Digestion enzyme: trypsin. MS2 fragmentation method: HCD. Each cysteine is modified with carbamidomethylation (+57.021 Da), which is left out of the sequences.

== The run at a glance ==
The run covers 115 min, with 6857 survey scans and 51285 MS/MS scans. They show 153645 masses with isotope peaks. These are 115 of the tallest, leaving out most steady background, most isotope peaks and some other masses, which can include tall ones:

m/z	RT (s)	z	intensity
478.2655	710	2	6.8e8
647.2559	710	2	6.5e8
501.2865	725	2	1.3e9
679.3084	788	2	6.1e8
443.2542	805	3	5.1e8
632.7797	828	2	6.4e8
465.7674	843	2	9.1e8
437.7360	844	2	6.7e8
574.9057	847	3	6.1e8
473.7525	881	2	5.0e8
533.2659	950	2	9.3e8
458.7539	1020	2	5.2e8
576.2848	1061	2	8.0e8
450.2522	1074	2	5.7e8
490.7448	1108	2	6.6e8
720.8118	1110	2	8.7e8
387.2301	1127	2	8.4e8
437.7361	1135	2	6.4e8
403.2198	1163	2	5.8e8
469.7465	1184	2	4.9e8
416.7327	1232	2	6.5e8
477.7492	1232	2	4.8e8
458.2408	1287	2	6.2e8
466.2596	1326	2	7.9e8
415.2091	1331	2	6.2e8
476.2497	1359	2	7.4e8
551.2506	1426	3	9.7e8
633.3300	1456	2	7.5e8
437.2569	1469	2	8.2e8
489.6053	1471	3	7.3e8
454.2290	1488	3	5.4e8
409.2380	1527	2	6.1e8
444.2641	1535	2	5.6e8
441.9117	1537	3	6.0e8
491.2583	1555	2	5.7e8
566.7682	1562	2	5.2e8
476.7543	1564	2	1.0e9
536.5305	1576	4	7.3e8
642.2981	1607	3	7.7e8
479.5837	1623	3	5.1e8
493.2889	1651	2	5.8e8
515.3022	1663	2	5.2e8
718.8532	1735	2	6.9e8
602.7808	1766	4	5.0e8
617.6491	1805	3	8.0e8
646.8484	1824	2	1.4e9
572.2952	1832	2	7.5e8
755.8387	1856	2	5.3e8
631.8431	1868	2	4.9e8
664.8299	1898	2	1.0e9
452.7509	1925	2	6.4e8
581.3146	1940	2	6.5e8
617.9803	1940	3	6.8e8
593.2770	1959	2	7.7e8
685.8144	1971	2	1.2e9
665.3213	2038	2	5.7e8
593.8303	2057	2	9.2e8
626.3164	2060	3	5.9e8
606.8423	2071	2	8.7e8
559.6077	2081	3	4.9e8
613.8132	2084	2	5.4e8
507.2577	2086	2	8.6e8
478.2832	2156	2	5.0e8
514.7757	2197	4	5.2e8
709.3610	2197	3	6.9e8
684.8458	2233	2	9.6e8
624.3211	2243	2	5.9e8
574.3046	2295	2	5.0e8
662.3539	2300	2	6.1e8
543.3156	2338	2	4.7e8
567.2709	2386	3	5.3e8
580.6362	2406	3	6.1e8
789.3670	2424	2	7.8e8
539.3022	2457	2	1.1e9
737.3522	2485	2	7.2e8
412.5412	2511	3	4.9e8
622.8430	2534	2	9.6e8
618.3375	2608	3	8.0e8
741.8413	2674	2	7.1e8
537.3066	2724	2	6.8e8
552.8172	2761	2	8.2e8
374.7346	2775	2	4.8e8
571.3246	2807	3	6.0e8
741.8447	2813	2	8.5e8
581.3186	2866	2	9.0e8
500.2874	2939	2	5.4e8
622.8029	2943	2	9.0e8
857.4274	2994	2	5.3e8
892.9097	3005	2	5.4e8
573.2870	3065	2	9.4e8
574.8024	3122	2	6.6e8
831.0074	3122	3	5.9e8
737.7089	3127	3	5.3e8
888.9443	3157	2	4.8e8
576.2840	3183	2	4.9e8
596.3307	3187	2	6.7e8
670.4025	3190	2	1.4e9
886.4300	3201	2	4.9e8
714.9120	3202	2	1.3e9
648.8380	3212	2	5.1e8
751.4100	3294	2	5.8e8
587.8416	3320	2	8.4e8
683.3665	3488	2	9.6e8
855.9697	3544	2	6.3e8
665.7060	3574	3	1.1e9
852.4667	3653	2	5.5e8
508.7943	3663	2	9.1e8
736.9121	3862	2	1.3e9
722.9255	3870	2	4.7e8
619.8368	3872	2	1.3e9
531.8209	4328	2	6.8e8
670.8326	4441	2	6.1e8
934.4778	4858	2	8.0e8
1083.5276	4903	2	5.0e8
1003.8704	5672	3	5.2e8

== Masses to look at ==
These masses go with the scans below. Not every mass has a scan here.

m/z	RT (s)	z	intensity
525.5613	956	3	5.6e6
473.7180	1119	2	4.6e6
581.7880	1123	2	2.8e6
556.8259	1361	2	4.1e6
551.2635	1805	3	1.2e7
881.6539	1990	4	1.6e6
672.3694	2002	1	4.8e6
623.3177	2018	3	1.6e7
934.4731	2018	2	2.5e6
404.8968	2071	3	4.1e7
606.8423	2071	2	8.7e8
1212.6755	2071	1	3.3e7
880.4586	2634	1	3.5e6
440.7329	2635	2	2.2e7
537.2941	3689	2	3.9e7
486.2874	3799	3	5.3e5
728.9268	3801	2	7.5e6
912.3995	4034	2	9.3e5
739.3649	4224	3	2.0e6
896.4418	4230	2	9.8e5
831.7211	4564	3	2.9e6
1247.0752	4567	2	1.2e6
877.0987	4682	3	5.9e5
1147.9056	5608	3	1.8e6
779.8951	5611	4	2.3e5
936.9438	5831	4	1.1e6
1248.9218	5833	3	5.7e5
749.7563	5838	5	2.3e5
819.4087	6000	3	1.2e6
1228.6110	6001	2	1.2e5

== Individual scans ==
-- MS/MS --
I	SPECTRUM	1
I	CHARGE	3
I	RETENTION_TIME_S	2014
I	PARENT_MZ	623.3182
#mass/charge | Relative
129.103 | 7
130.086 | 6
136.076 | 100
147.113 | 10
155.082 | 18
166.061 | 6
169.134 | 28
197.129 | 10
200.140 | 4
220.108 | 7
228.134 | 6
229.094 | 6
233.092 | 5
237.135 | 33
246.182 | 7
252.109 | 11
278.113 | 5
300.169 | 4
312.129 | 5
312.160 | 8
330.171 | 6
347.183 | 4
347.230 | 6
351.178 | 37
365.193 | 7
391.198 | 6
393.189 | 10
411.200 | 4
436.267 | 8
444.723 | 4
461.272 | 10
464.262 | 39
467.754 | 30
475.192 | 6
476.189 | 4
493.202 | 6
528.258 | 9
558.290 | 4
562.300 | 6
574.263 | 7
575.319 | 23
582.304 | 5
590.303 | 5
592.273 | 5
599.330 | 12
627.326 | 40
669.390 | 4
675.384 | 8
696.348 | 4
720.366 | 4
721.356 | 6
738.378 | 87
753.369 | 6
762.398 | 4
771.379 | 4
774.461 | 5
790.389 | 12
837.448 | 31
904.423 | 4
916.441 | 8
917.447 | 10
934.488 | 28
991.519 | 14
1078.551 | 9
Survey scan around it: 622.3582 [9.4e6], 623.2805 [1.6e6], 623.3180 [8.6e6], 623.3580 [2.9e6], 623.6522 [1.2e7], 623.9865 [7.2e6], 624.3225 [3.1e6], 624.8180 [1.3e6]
Matched peaks:
147.113  y1
246.182  y2
347.230  y3
461.272  y4
575.319  y5
738.378  y6
837.448  y7
467.754  y8(2+)
991.519  y9
1078.551  y10
237.135  b2
351.178  b3
464.262  b4
627.326  b5
790.389  b6
129.103  y1-H2O
130.086  y1-NH3
558.290  y5-NH3
720.366  y6-H2O
721.356  y6-NH3
436.267  a4
599.330  a5
762.398  a6
155.082  int. GP
169.134  int. PV-CO
197.129  int. PV
200.140  int. NL-CO
228.134  int. NL
229.094  int. NN
252.109  int. HN
278.113  int. YN
365.193  int. HNL
391.198  int. NLY
493.202  int. YNNT
528.258  int. HNLY
136.076  immonium Y
Peptide candidates:
- VHNLYYSGPVYNNTVK | 99%

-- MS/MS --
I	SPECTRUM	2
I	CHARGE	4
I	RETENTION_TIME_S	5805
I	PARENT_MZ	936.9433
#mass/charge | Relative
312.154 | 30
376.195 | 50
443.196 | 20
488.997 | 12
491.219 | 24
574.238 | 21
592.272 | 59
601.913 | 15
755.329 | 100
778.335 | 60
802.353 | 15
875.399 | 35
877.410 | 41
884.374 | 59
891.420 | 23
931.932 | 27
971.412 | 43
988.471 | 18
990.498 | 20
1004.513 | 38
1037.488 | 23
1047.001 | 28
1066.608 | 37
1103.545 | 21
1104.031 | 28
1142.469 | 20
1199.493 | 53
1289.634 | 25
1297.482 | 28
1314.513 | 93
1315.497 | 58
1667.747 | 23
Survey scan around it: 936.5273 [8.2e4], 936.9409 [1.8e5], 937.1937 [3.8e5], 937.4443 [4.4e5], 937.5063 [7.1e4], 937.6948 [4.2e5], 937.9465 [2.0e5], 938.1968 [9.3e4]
Matched peaks:
376.195  y3
491.219  y4
592.272  y5
755.329  y6
884.374  y7
971.412  y8
1142.469  y10
1199.493  y11
1314.513  y12
1297.482  y12-NH3
1037.488  b20-H2O(2+)
312.154  int. PVD
443.196  int. PVDM
574.238  int. PVDMM
Peptide candidates:
- AGTPVDMMIDAIVPHLEEGDIIIDGGNSEYTDSNR | 90%

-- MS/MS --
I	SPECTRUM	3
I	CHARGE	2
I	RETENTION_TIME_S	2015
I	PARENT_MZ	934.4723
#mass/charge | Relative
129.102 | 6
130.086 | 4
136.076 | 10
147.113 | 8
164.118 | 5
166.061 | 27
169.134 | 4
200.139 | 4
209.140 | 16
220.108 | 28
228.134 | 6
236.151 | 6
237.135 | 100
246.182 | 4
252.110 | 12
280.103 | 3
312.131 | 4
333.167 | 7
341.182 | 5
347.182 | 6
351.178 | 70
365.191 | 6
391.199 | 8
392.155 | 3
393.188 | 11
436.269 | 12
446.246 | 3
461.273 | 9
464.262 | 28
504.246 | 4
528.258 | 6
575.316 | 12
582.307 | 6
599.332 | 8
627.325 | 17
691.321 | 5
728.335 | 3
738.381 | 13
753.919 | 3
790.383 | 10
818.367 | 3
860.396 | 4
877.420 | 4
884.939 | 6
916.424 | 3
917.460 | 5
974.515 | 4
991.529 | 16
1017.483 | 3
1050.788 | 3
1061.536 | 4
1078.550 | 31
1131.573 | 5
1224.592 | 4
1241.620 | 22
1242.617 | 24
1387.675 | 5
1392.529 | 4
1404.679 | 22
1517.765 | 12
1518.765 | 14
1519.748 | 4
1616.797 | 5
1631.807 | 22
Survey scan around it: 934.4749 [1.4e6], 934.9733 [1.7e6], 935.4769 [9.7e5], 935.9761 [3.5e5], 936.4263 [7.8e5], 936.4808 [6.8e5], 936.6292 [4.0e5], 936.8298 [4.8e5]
Same neutral mass as scan 1, at another charge and at about the same time. The peaks in common include that scan's b6, y1, y2, y4, y5, y6, y9 and y10.
Matched peaks:
147.113  y1
246.182  y2
461.273  y4
575.316  y5
738.381  y6
991.529  y9
1078.550  y10
1241.620  y11
1404.679  y12
1517.765  y13
1631.807  y14
884.939  y15(2+)
237.135  b2
351.178  b3
464.262  b4
627.325  b5
790.383  b6
877.420  b7
129.102  y1-H2O
130.086  y1-NH3
1061.536  y10-NH3
1224.592  y11-NH3
333.167  b3-H2O
446.246  b4-H2O
860.396  b7-NH3
916.424  b8-H2O
209.140  a2
436.269  a4
599.332  a5
200.139  int. NL-CO
228.134  int. NL
252.110  int. HN
341.182  int. SGPV
365.191  int. HNL
391.199  int. NLY
392.155  int. YNN
528.258  int. HNLY
136.076  immonium Y
1242.617  y11+i
1518.765  y13+i
Peptide candidates:
- VHNLYYSGPVYNNTVK | 99%

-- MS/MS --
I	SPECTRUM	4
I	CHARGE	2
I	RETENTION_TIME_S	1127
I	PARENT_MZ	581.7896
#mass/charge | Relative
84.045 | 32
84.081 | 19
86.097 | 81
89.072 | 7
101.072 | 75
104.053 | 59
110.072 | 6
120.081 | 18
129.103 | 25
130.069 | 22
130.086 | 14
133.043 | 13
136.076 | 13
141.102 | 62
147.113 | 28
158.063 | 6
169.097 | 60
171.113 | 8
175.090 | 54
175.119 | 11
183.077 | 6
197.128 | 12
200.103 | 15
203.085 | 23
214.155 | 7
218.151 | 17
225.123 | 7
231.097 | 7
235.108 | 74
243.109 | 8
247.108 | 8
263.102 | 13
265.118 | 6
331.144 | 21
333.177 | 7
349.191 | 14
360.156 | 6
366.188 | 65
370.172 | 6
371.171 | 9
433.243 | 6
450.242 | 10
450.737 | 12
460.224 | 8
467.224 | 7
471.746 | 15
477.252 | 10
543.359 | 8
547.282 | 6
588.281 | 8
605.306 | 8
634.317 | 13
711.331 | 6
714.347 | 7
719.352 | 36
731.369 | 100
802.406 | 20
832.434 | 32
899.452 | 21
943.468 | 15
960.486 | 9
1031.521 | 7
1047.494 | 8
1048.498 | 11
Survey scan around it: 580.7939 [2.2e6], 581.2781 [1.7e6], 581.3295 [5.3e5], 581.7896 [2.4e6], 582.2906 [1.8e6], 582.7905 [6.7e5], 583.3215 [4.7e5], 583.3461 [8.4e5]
Matched peaks:
147.113  y1
218.151  y2
349.191  y3
477.252  y4
605.306  y5
719.352  y6
832.434  y7
960.486  y8
1031.521  y9
203.085  b2
331.144  b3
129.103  y1-H2O
130.086  y1-NH3
460.224  y4-NH3
588.281  y5-NH3
943.468  y8-NH3
175.090  a2
84.045  immonium Q-NH3
84.081  immonium K-NH3
86.097  immonium L/I
101.072  immonium Q
104.053  immonium M
Peptide candidates:
- MAQLNQQMAK | 99%

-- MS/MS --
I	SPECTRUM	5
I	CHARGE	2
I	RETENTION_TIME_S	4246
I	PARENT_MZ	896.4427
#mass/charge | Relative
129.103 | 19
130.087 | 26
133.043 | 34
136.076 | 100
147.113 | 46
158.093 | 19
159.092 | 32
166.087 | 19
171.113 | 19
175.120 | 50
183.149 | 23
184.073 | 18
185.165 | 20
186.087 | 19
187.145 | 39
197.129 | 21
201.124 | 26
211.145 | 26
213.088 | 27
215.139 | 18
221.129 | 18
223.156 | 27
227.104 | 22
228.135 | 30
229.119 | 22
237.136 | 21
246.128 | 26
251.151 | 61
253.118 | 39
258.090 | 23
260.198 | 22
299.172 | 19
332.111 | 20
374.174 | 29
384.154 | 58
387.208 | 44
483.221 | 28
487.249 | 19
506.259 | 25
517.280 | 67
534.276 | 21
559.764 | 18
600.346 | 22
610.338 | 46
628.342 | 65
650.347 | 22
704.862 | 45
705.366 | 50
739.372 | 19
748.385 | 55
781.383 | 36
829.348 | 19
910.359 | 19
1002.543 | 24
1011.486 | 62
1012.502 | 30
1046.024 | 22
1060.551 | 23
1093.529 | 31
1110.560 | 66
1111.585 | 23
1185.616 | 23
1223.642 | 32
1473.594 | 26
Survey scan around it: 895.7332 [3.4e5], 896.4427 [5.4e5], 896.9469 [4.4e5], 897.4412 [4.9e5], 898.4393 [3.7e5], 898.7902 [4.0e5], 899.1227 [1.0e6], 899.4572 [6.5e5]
Matched peaks:
166.087  y1
253.118  y2
384.154  y3
781.383  y7
251.151  b2
628.342  b5
1011.486  b9
1110.560  b10
1223.642  b11
704.862  b13(2+)
610.338  b5-H2O
1093.529  b10-NH3
223.156  a2
600.346  a5
299.172  int. INA
483.221  int. PGNDV
136.076  immonium Y
705.366  b13(2+)+i
Peptide candidates:
- HLYTLPGNDVINAMSF | 99%

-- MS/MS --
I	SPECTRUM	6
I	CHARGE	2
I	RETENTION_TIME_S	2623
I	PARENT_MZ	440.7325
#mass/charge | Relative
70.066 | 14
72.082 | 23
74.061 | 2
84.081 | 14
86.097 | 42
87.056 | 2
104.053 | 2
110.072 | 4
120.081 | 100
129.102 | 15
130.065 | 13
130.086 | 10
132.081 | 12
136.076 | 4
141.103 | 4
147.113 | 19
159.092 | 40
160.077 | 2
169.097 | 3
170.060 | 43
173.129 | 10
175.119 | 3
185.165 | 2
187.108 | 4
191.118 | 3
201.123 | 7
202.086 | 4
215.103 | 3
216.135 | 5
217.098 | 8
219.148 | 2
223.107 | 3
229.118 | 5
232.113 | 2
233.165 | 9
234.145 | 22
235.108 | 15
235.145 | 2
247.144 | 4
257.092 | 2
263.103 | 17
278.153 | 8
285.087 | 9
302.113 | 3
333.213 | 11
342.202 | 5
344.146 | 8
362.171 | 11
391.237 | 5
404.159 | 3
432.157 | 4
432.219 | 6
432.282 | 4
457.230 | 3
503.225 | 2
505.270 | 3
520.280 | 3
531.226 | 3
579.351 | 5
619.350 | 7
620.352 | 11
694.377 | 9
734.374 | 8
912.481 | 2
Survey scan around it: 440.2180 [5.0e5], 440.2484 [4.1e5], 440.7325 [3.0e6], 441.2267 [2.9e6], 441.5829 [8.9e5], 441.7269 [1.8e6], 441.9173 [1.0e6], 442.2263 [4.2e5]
Matched peaks:
147.113  y1
234.145  y2
333.213  y3
432.282  y4
579.351  y5
694.377  y6
302.113  b2
129.102  y1-H2O
130.086  y1-NH3
216.135  y2-H2O
432.219  p-NH3(2+)
169.097  int. VS-H2O
187.108  int. VS
219.148  int. FV-CO
247.144  int. FV
72.082  immonium V
84.081  immonium K-NH3
120.081  immonium F
159.092  immonium W
Peptide candidates:
- WDFVVSK | 99%
Apparently also in the isolation window: FDVELMK [z=2] - b2 263.103, y2 278.153, b3 362.171, y3 391.237, y4 520.280, y5 619.350, y6 734.374

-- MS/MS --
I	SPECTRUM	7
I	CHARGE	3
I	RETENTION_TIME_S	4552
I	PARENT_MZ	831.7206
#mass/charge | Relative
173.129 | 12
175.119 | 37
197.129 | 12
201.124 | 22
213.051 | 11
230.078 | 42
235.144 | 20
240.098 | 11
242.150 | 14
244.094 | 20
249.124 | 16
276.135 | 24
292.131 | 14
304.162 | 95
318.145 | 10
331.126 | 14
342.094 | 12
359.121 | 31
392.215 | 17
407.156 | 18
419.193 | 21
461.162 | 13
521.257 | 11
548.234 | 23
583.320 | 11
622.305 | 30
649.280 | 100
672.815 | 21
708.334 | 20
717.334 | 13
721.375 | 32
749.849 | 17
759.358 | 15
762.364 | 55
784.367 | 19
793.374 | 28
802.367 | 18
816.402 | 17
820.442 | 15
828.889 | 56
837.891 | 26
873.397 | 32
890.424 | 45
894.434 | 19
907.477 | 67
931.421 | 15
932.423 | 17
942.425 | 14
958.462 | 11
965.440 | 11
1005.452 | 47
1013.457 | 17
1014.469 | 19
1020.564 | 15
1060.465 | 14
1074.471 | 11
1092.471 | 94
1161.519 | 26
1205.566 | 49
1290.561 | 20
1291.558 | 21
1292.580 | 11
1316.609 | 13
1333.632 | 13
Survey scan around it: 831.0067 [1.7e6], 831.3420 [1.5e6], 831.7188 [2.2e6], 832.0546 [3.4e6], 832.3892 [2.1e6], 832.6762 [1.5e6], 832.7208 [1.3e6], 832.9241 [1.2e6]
Matched peaks:
175.119  y1
304.162  y2
419.193  y3
548.234  y4
649.280  y5
762.364  y6
890.424  y7
1005.452  y8
1205.566  y10
1333.632  y11
201.124  b2
942.425  b8
1013.457  b9
873.397  y7-NH3
1074.471  y9-H2O
1316.609  y11-NH3
173.129  a2
242.150  int. QL
244.094  int. QD
249.124  int. TF
276.135  int. FQ
292.131  int. YQ
331.126  int. SDQ
407.156  int. YQD
1014.469  b9+i
Peptide candidates:
- LSSTFYQDAFQLSDQLTEDER | 99%

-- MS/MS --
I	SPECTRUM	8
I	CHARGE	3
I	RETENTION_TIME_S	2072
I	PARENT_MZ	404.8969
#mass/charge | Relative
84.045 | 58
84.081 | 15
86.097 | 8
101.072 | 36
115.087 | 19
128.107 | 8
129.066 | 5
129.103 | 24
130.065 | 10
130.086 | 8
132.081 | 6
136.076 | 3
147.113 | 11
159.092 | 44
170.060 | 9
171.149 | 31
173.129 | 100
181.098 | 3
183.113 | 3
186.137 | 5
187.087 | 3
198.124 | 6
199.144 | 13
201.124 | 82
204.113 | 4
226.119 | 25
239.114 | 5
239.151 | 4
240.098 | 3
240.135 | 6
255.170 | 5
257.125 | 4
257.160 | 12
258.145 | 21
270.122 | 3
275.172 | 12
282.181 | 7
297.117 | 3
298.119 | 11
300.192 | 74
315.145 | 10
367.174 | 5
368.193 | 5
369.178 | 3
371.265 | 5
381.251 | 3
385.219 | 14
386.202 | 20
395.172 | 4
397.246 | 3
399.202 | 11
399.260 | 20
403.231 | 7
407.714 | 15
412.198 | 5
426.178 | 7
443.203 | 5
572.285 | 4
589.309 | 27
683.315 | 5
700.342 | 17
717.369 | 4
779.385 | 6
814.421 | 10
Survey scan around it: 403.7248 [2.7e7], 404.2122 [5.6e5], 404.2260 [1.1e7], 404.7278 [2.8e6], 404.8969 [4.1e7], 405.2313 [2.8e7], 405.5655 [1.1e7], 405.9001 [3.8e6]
Matched peaks:
147.113  y1
275.172  y2
403.231  y3
589.309  y4
717.369  y5
814.421  y6
407.714  y6(2+)
201.124  b2
300.192  b3
399.260  b4
129.103  y1-H2O
130.086  y1-NH3
257.160  y2-H2O
258.145  y2-NH3
385.219  y3-H2O
386.202  y3-NH3
572.285  y4-NH3
700.342  y5-NH3
399.202  y6-NH3(2+)
183.113  b2-H2O
282.181  b3-H2O
381.251  b4-H2O
173.129  a2
371.265  a4
171.149  int. VV-CO
198.124  int. PQ-CO
199.144  int. VV
226.119  int. PQ
257.125  int. QQ
315.145  int. QW
412.198  int. PQW
443.203  int. QWQ
84.045  immonium Q-NH3
84.081  immonium K-NH3
101.072  immonium Q
159.092  immonium W
Peptide candidates:
- TVVVPQWQQK | 99%

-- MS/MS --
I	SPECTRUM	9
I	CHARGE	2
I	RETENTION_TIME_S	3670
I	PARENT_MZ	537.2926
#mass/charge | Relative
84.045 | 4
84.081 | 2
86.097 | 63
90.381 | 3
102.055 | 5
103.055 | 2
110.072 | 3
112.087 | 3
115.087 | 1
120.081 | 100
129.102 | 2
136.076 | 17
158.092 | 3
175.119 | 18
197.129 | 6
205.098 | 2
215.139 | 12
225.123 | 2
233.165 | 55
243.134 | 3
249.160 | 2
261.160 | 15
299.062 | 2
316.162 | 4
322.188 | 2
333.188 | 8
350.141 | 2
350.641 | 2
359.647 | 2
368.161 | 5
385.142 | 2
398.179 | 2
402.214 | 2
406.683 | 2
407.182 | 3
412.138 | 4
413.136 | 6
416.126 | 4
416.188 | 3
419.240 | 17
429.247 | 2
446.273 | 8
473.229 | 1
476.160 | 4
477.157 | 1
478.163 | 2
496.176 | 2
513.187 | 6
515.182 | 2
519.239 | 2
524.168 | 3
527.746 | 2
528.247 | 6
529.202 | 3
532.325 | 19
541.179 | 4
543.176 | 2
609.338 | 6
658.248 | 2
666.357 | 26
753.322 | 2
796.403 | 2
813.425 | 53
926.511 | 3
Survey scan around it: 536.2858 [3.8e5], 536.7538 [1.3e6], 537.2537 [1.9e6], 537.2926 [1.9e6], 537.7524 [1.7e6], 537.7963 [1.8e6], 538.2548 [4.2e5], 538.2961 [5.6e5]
Matched peaks:
175.119  y1
333.188  y3
446.273  y4
609.338  y5
666.357  y6
813.425  y7
926.511  y8
261.160  b2
158.092  y1-NH3
316.162  y3-NH3
429.247  y4-NH3
796.403  y7-NH3
233.165  a2
205.098  int. FG
368.161  int. FGY
86.097  immonium L/I
112.087  immonium R-NH3
120.081  immonium F
136.076  immonium Y
Peptide candidates:
- FLFGYLGTR | 99%

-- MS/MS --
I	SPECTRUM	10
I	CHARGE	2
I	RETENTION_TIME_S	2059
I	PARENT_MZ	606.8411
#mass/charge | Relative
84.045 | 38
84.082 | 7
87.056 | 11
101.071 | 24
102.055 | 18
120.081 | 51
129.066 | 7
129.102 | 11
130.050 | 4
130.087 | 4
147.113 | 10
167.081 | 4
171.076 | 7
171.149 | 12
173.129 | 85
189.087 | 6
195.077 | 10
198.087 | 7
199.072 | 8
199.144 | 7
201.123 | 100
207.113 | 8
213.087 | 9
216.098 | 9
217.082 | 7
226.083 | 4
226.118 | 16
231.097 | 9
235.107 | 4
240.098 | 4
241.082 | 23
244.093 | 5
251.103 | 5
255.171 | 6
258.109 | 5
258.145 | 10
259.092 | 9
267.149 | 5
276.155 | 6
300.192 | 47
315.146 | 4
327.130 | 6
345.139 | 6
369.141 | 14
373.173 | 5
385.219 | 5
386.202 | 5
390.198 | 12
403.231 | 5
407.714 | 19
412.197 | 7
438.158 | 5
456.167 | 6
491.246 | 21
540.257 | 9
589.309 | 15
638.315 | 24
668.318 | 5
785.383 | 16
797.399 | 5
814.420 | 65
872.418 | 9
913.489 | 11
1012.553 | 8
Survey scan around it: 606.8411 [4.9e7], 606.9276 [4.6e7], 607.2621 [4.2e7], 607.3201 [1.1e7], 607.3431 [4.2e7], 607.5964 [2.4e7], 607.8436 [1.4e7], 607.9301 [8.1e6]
Same neutral mass as scan 8, at another charge and at about the same time. The peaks in common include that scan's b2, b3, y1, y3, y4, y6 and y6(2+).
Matched peaks:
147.113  y1
403.231  y3
589.309  y4
814.420  y6
407.714  y6(2+)
913.489  y7
1012.553  y8
201.123  b2
300.192  b3
129.102  y1-H2O
130.087  y1-NH3
258.145  y2-NH3
385.219  y3-H2O
386.202  y3-NH3
797.399  y6-NH3
173.129  a2
171.149  int. VV-CO
199.144  int. VV
226.118  int. PQ
315.146  int. QW
412.197  int. PQW
540.257  int. PQWQ
668.318  int. PQWQQ
84.045  immonium Q-NH3
84.082  immonium K-NH3
101.071  immonium Q
Peptide candidates:
- TVVVPQWQQK | 99%
Apparently also in the isolation window: EEQSEENTSFFTNEK [z=3] - b2 259.092, y2 276.155, y3 390.198, y4 491.246, y5 638.315, y6 785.383, y7 872.418

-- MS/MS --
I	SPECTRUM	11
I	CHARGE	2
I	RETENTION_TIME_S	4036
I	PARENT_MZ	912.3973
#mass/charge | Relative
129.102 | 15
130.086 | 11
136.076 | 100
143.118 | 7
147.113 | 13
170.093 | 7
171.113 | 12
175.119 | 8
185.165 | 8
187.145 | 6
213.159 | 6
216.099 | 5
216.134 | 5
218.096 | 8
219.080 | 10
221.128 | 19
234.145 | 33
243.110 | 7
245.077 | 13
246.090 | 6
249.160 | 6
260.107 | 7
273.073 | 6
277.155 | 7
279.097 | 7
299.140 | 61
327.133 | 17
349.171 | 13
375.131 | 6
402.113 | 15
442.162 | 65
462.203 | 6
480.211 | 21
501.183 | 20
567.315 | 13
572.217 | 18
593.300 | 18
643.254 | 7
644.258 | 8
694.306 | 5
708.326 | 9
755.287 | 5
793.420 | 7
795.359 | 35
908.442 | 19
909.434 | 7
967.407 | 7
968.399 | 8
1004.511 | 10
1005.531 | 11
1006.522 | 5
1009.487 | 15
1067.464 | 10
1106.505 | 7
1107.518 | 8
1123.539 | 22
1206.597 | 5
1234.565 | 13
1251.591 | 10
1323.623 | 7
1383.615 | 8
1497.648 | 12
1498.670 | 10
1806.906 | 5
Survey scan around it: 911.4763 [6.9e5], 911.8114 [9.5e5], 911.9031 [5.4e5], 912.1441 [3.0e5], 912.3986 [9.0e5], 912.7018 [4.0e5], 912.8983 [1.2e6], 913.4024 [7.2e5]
Matched peaks:
147.113  y1
234.145  y2
349.171  y3
480.211  y4
593.300  y5
708.326  y6
795.359  y7
908.442  y8
1009.487  y9
1123.539  y10
1251.591  y11
1497.648  y13
327.133  b2
442.162  b3
129.102  y1-H2O
130.086  y1-NH3
216.134  y2-H2O
462.203  y4-H2O
1106.505  y10-NH3
1234.565  y11-NH3
299.140  a2
216.099  int. NT
243.110  int. QN
260.107  int. MQ
279.097  int. YD
375.131  int. DMQ
136.076  immonium Y
1107.518  y10-NH3+i
Peptide candidates:
- YYDMQNTISDIMDSK | 99%

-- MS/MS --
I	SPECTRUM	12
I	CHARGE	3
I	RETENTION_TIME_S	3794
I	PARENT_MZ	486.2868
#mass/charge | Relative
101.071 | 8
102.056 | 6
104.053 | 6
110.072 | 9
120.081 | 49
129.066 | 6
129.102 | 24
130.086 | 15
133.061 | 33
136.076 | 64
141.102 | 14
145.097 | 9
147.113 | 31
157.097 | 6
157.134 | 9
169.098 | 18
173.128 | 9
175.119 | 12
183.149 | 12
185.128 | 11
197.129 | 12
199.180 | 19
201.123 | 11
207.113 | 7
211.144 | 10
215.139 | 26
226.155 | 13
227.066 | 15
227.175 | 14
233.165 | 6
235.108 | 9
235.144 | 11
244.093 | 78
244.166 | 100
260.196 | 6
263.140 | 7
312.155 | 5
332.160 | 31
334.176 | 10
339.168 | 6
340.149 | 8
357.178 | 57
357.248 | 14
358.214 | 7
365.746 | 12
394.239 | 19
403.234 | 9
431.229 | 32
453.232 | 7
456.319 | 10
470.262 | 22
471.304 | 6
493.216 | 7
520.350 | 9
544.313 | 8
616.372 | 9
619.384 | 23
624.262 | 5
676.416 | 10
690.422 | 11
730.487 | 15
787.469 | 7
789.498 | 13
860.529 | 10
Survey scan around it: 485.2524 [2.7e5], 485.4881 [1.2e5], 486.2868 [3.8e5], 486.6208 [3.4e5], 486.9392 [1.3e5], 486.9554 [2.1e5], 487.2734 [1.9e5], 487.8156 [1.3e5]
Matched peaks:
147.113  y1
244.166  y2
357.248  y3
456.319  y4
619.384  y5
690.422  y6
787.469  y7
394.239  y7(2+)
244.093  b2
357.178  b3
470.262  b4
129.102  y1-H2O
130.086  y1-NH3
226.155  y2-H2O
227.066  b2-NH3
339.168  b3-H2O
340.149  b3-NH3
453.232  b4-NH3
141.102  int. PA-CO
169.098  int. PA
173.128  int. LS-CO
183.149  int. IP-CO
199.180  int. LL-CO
201.123  int. LS
207.113  int. AY-CO
211.144  int. IP
227.175  int. LL
235.108  int. AY
235.144  int. YV-CO
263.140  int. YV
332.160  int. PAY
334.176  int. AYV
431.229  int. PAYV
544.313  int. PAYVI
101.071  immonium Q
136.076  immonium Y
Peptide candidates:
- DQLLLSPAYVIPK | 99%

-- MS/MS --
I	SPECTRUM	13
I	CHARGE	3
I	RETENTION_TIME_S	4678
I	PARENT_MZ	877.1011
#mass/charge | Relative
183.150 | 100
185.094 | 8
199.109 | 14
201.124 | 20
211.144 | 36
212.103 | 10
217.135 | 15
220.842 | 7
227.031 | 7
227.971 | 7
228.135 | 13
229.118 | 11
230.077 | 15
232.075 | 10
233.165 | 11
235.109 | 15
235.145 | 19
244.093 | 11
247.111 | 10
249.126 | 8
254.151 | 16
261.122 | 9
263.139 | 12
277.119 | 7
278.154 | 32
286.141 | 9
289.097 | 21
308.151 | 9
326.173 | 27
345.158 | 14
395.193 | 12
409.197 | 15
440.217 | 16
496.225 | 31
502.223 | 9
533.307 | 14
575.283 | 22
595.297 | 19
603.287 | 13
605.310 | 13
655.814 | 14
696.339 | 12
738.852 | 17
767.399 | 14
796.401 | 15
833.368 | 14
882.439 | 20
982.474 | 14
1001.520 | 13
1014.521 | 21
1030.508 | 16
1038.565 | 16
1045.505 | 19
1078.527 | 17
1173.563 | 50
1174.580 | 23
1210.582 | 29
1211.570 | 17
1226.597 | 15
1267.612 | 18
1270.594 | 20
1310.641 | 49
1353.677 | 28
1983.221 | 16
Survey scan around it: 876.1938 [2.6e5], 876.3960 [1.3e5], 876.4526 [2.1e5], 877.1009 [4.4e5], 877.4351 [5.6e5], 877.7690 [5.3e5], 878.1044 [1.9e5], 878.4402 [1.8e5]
Matched peaks:
278.154  y2
409.197  y3
496.225  y4
595.297  y5
882.439  y8
1045.505  y9
1173.563  y11
1310.641  y12
655.814  y12(2+)
211.144  b2
326.173  b3
440.217  b4
603.287  b5
1078.527  b9
261.122  y2-NH3
183.150  a2
575.283  a5
201.124  int. ID-CO
228.135  int. LN
229.118  int. ID
230.077  int. DN
235.109  int. AY
249.126  int. FT
Peptide candidates:
- PIDNYLNFTQIHGAYTSVVSMMK | 99%

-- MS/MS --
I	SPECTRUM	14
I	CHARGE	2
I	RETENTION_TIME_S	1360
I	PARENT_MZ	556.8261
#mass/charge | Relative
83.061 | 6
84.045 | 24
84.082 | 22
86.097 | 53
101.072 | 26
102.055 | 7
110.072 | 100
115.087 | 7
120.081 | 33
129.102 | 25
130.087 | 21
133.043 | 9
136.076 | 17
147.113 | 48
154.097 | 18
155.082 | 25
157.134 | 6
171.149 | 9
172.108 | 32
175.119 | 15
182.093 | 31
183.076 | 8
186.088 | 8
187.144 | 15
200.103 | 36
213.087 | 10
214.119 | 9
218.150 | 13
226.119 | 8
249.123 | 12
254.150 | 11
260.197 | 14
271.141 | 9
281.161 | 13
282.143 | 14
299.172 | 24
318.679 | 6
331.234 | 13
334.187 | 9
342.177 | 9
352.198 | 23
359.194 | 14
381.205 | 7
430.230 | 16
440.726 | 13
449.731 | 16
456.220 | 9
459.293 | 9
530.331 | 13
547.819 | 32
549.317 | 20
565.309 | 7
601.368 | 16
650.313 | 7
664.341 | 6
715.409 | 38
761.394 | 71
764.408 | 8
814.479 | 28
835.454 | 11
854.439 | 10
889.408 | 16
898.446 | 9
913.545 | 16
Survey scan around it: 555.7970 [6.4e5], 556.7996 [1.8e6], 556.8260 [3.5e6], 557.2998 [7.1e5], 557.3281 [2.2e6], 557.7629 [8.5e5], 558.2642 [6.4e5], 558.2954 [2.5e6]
Matched peaks:
147.113  y1
260.197  y2
331.234  y3
459.293  y4
530.331  y5
601.368  y6
715.409  y7
814.479  y8
913.545  y9
200.103  b2
299.172  b3
129.102  y1-H2O
130.087  y1-NH3
182.093  b2-H2O
183.076  b2-NH3
281.161  b3-H2O
282.143  b3-NH3
565.309  b6-H2O
764.408  b8-H2O
101.072  a1
172.108  a2
547.819  p-H2O(2+)
186.088  int. NA
214.119  int. VN
271.141  int. AAQ
342.177  int. AAQA
84.045  immonium Q-NH3
84.082  immonium K-NH3
86.097  immonium L/I
Peptide candidates:
- QAVVNAAQAIK | 99%

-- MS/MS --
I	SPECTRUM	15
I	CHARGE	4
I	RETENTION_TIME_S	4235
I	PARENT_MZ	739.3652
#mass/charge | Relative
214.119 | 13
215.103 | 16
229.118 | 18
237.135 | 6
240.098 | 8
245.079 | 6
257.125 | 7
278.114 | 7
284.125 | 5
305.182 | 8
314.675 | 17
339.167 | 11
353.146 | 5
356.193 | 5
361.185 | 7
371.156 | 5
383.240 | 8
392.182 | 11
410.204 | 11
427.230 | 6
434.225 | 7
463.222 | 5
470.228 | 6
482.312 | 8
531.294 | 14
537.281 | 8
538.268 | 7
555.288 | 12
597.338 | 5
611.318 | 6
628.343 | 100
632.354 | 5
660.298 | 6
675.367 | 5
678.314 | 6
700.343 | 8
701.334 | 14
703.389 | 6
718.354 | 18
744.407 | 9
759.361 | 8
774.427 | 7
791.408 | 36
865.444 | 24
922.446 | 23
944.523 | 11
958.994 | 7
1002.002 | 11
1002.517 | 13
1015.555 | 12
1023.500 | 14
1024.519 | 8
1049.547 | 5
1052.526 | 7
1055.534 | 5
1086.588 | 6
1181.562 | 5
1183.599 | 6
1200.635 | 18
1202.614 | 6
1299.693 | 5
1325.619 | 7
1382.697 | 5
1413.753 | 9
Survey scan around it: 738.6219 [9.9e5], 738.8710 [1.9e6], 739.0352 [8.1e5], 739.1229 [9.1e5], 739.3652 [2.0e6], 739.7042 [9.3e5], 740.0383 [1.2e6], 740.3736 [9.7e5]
Matched peaks:
383.240  y3
482.312  y4
597.338  y5
744.407  y6
944.523  y8
1015.555  y9
1086.588  y10
1200.635  y11
1299.693  y12
1413.753  y13
257.125  b2
356.193  b3
427.230  b4
555.288  b5
718.354  b6
1325.619  b11
1183.599  y11-NH3
240.098  b2-NH3
339.167  b3-NH3
410.204  b4-NH3
537.281  b5-H2O
538.268  b5-NH3
700.343  b6-H2O
701.334  b6-NH3
463.222  int. SLFD
Peptide candidates:
- QQVAQYLSDEYN(+0.98)VNVNAASLFDVHVK selected as M+2 | 70%
- QQVAQYLSDEYNVNVNAASLFDVHVK selected as M+3 | 10%
- QQVAQYLSDEYNVN(+0.98)VNAASLFDVHVK selected as M+2 | 10%
A deamidated peptide is hard to tell from a heavier isotope of the unmodified one.

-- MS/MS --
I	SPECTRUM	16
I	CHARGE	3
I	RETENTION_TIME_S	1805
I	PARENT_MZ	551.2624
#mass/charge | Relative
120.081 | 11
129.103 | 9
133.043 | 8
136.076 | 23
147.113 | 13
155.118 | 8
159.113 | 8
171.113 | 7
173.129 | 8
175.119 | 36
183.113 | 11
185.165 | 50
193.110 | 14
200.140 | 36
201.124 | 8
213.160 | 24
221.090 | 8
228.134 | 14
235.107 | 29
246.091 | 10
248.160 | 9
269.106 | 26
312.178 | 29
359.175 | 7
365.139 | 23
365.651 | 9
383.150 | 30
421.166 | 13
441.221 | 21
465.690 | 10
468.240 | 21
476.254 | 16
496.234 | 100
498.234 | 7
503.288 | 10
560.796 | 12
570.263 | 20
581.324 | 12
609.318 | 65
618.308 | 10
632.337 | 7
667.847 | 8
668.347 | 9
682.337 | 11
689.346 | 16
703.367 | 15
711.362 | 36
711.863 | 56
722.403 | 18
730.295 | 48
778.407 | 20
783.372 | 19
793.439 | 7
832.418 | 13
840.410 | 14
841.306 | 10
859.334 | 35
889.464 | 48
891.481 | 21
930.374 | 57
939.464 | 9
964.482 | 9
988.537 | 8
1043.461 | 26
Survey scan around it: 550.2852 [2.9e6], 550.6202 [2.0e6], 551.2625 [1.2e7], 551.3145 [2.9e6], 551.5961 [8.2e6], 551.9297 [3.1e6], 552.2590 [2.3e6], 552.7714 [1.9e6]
Matched peaks:
175.119  y1
312.178  y2
441.221  y3
570.263  y4
730.295  y5
365.651  y5(2+)
859.334  y6
930.374  y7
465.690  y7(2+)
1043.461  y8
269.106  b2
383.150  b3
496.234  b4
609.318  b5
722.403  b6
793.439  b7
421.166  y6-H2O(2+)
365.139  b3-H2O
468.240  a4
581.324  a5
200.140  int. NI-CO
228.134  int. NI
246.091  int. MN
359.175  int. MNI
133.043  immonium C(cam)
Peptide candidates:
- HMNILLAECEEHR | 99%
Apparently also in the isolation window: IVSLADQVEK [z=2] - y1 147.113, b2 213.160, y5 618.308, y6 689.346, y8 889.464, y9 988.537

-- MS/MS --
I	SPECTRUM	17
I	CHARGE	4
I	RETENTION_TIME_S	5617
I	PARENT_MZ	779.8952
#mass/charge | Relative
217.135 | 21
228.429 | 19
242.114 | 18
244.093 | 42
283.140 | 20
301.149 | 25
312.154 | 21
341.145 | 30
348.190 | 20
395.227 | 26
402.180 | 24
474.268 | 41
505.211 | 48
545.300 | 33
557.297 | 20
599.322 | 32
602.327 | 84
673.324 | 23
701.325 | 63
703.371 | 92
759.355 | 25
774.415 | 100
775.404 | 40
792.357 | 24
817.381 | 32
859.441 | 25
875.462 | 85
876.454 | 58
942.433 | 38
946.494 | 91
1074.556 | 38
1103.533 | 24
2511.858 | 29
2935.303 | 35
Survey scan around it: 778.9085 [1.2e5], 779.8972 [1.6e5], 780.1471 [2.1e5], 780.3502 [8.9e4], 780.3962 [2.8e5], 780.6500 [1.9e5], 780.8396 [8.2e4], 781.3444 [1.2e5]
Matched peaks:
474.268  y4
545.300  y5
602.327  y6
703.371  y7
774.415  y8
875.462  y9
946.494  y10
1074.556  y11
505.211  b4
701.325  b6
942.433  b9
775.404  p-H2O(4+)
242.114  int. PGS
244.093  int. NE
283.140  int. TAQ-H2O
301.149  int. TAQ
341.145  int. NEP
402.180  int. LCQ
599.322  int. PGSPFL
Peptide candidates:
- FNNEPVPGSPFLCQLVATAQATATGAGLER | 90%

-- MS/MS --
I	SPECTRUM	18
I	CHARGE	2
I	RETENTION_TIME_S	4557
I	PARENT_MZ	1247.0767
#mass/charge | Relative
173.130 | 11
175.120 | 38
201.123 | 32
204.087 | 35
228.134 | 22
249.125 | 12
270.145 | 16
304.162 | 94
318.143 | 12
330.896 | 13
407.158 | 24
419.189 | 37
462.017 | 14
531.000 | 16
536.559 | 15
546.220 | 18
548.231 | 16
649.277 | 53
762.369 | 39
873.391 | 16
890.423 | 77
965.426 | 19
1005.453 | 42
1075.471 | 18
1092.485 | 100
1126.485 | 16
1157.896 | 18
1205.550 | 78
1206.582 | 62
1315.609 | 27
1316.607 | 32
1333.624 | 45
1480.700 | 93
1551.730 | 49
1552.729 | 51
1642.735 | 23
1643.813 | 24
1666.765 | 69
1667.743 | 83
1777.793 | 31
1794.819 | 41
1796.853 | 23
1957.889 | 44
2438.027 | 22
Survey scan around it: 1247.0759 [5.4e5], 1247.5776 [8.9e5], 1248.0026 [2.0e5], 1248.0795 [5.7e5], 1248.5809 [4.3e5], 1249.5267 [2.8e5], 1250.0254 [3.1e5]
The same neutral mass as scan 7, at another charge and at about the same time. Shared peaks include scan 7's y3, y4, y5, y6, y7, y8, y10 and y11.
Matched peaks:
175.120  y1
304.162  y2
419.189  y3
548.231  y4
649.277  y5
762.369  y6
890.423  y7
1005.453  y8
1092.485  y9
1205.550  y10
1333.624  y11
1480.700  y12
1551.730  y13
1666.765  y14
1794.819  y15
1957.889  y16
201.123  b2
873.391  y7-NH3
1075.471  y9-NH3
1315.609  y11-H2O
1316.607  y11-NH3
1777.793  y15-NH3
270.145  b3-H2O
173.130  a2
249.125  int. TF
407.158  int. YQD
1552.729  y13+i
Peptide candidates:
- LSSTFYQDAFQLSDQLTEDER | 99%

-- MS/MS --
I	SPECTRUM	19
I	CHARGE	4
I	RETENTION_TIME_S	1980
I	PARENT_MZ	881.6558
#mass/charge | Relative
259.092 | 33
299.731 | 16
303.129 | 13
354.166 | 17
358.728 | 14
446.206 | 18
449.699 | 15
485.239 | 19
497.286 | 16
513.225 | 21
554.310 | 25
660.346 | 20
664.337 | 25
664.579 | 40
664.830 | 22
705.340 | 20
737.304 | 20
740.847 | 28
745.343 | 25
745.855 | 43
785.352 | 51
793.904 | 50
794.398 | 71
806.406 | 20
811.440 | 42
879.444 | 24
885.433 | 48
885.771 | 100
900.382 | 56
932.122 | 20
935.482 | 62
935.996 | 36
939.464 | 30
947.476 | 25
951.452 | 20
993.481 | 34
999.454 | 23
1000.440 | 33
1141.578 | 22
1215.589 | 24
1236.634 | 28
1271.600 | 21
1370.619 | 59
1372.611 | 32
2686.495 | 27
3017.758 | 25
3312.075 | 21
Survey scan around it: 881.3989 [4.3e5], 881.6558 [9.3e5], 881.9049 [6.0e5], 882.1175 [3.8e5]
Matched peaks: none
Peptide candidates: no peptide assigned

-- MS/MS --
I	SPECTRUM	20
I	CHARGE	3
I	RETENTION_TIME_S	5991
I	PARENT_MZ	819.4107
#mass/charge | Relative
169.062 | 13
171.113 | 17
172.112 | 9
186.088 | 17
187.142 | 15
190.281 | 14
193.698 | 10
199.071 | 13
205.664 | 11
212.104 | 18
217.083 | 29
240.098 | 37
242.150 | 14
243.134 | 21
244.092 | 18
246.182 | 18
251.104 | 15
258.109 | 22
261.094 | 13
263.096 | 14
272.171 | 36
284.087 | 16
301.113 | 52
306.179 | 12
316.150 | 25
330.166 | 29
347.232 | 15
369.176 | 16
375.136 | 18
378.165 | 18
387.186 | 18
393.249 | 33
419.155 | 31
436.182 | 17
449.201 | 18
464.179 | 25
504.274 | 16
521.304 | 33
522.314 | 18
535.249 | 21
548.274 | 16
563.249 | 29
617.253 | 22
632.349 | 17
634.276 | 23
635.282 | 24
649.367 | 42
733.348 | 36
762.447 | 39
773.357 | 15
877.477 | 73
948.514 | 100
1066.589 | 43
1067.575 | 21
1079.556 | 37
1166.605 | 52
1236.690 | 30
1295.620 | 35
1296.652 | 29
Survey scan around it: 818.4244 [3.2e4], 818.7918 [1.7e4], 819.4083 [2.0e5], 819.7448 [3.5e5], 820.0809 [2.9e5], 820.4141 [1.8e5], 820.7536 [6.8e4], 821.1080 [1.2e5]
Matched peaks:
246.182  y2
393.249  y3
521.304  y4
649.367  y5
762.447  y6
877.477  y7
948.514  y8
1079.556  y9
1166.605  y10
1295.620  y11
186.088  b2
301.113  b3
464.179  b4
563.249  b5
634.276  b6
733.348  b7
504.274  y4-NH3
632.349  y5-NH3
169.062  b2-NH3
284.087  b3-NH3
617.253  b6-NH3
436.182  a4
535.249  a5
171.113  int. VA
199.071  int. SE-H2O
217.083  int. SE
242.150  int. LQ
243.134  int. IE
316.150  int. VSE
330.166  int. IES
378.165  int. DYV
387.186  int. AVSE
449.201  int. DYVA
Peptide candidates:
- ANDYVAVSEVIESMADLQQFVK | 99%

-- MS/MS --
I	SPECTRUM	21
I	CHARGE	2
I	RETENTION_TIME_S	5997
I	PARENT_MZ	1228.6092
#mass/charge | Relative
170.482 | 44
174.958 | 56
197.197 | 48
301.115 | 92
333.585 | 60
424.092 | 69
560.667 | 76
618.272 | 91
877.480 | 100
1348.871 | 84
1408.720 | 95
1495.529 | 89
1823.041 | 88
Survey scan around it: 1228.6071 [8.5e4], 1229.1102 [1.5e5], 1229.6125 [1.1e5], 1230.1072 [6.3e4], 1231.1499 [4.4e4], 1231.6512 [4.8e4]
Matched peaks:
877.480  y7
1408.720  y12
301.115  b3
Peptide candidates:
- ANDYVAVSEVIESMADLQQFVK | 60%

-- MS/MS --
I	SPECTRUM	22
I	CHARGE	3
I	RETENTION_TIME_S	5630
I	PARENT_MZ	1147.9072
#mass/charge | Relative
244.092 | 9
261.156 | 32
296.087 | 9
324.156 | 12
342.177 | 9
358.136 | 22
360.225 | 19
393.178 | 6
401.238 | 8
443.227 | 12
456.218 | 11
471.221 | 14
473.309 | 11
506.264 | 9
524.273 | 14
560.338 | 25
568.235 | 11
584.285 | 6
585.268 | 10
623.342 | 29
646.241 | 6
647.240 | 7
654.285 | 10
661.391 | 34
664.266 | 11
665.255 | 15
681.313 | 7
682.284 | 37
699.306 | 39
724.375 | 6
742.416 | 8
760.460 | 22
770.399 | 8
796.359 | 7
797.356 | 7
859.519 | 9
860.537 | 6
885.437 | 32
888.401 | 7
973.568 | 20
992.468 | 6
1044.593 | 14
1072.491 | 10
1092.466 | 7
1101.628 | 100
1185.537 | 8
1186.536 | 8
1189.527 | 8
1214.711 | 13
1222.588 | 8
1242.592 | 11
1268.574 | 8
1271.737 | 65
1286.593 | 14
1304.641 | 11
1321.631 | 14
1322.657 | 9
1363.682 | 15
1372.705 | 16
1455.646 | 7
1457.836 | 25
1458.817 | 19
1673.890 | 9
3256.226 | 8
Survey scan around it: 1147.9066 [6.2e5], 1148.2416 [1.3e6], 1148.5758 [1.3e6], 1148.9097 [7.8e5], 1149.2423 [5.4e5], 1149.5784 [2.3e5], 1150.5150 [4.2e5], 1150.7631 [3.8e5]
Matched peaks:
261.156  y2
360.225  y3
473.309  y4
560.338  y5
661.391  y6
760.460  y7
859.519  y8
973.568  y9
1044.593  y10
1101.628  y11
1214.711  y12
1271.737  y13
1457.836  y14
244.092  b2
358.136  b4
471.221  b5
585.268  b6
699.306  b7
796.359  b8
1222.588  b12
1321.631  b13
1363.682  y26-NH3(2+)
568.235  b6-NH3
682.284  b7-NH3
1092.466  b11-NH3
443.227  a5
324.156  int. PPE
342.177  int. INN
401.238  int. VTSL
524.273  int. PPESL
623.342  int. PPESLV
Peptide candidates:
- DQGGINNPPESLVFDGENTWGIGANVVTSLVNK | 99%

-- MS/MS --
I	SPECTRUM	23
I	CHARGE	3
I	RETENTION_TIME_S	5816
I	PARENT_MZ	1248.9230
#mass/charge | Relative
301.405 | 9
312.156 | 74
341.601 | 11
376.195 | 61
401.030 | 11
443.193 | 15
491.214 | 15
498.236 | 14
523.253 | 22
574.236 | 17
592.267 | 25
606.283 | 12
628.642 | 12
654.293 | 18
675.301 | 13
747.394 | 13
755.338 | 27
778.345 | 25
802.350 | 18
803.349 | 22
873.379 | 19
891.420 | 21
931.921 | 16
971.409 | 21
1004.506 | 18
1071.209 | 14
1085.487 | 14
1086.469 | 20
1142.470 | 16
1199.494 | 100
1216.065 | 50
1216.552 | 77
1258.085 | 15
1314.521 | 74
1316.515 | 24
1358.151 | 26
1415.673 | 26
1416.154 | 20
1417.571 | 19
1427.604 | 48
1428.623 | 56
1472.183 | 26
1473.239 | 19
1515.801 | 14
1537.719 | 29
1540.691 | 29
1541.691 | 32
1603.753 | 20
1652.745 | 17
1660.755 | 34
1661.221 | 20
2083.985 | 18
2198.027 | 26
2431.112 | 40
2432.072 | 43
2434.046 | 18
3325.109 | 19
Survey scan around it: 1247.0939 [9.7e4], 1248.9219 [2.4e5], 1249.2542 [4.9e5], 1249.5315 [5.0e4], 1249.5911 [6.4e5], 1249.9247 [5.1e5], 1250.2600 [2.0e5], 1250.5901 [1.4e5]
The same neutral mass as scan 2, at another charge and at about the same time. Shared peaks include scan 2's y3, y4, y5, y6, y8, y10, y11 and y12.
Matched peaks:
376.195  y3
491.214  y4
592.267  y5
755.338  y6
971.409  y8
1142.470  y10
1199.494  y11
1314.521  y12
1427.604  y13
1540.691  y14
2431.112  y22
1216.065  y22(2+)
803.349  b8
523.253  b6-H2O
654.293  b7-H2O
312.156  int. PVD
574.236  int. PVDMM
1541.691  y14+i
Peptide candidates:
- AGTPVDMMIDAIVPHLEEGDIIIDGGNSEYTDSNR | 90%

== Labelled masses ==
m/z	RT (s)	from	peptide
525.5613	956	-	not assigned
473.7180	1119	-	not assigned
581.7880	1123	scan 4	MAQLNQQMAK
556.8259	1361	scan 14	QAVVNAAQAIK
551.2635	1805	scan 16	HMNILLAECEEHR
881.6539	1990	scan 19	not assigned
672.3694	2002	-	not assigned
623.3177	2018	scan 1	VHNLYYSGPVYNNTVK
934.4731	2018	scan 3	VHNLYYSGPVYNNTVK
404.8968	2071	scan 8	TVVVPQWQQK
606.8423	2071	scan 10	TVVVPQWQQK
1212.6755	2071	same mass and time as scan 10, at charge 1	TVVVPQWQQK
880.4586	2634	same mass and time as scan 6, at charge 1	WDFVVSK
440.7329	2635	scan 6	WDFVVSK
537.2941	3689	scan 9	FLFGYLGTR
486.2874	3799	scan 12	DQLLLSPAYVIPK
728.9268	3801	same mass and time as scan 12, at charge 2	DQLLLSPAYVIPK
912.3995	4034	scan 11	YYDMQNTISDIMDSK
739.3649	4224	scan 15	QQVAQYLSDEYN(+0.98)VNVNAASLFDVHVK selected as M+2 (uncertain)
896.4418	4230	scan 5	HLYTLPGNDVINAMSF
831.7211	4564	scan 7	LSSTFYQDAFQLSDQLTEDER
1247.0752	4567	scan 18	LSSTFYQDAFQLSDQLTEDER
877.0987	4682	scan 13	PIDNYLNFTQIHGAYTSVVSMMK
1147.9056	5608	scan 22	DQGGINNPPESLVFDGENTWGIGANVVTSLVNK
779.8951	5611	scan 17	FNNEPVPGSPFLCQLVATAQATATGAGLER
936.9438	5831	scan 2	AGTPVDMMIDAIVPHLEEGDIIIDGGNSEYTDSNR
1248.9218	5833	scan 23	AGTPVDMMIDAIVPHLEEGDIIIDGGNSEYTDSNR
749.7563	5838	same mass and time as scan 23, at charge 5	AGTPVDMMIDAIVPHLEEGDIIIDGGNSEYTDSNR
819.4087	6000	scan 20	ANDYVAVSEVIESMADLQQFVK
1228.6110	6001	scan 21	ANDYVAVSEVIESMADLQQFVK (uncertain)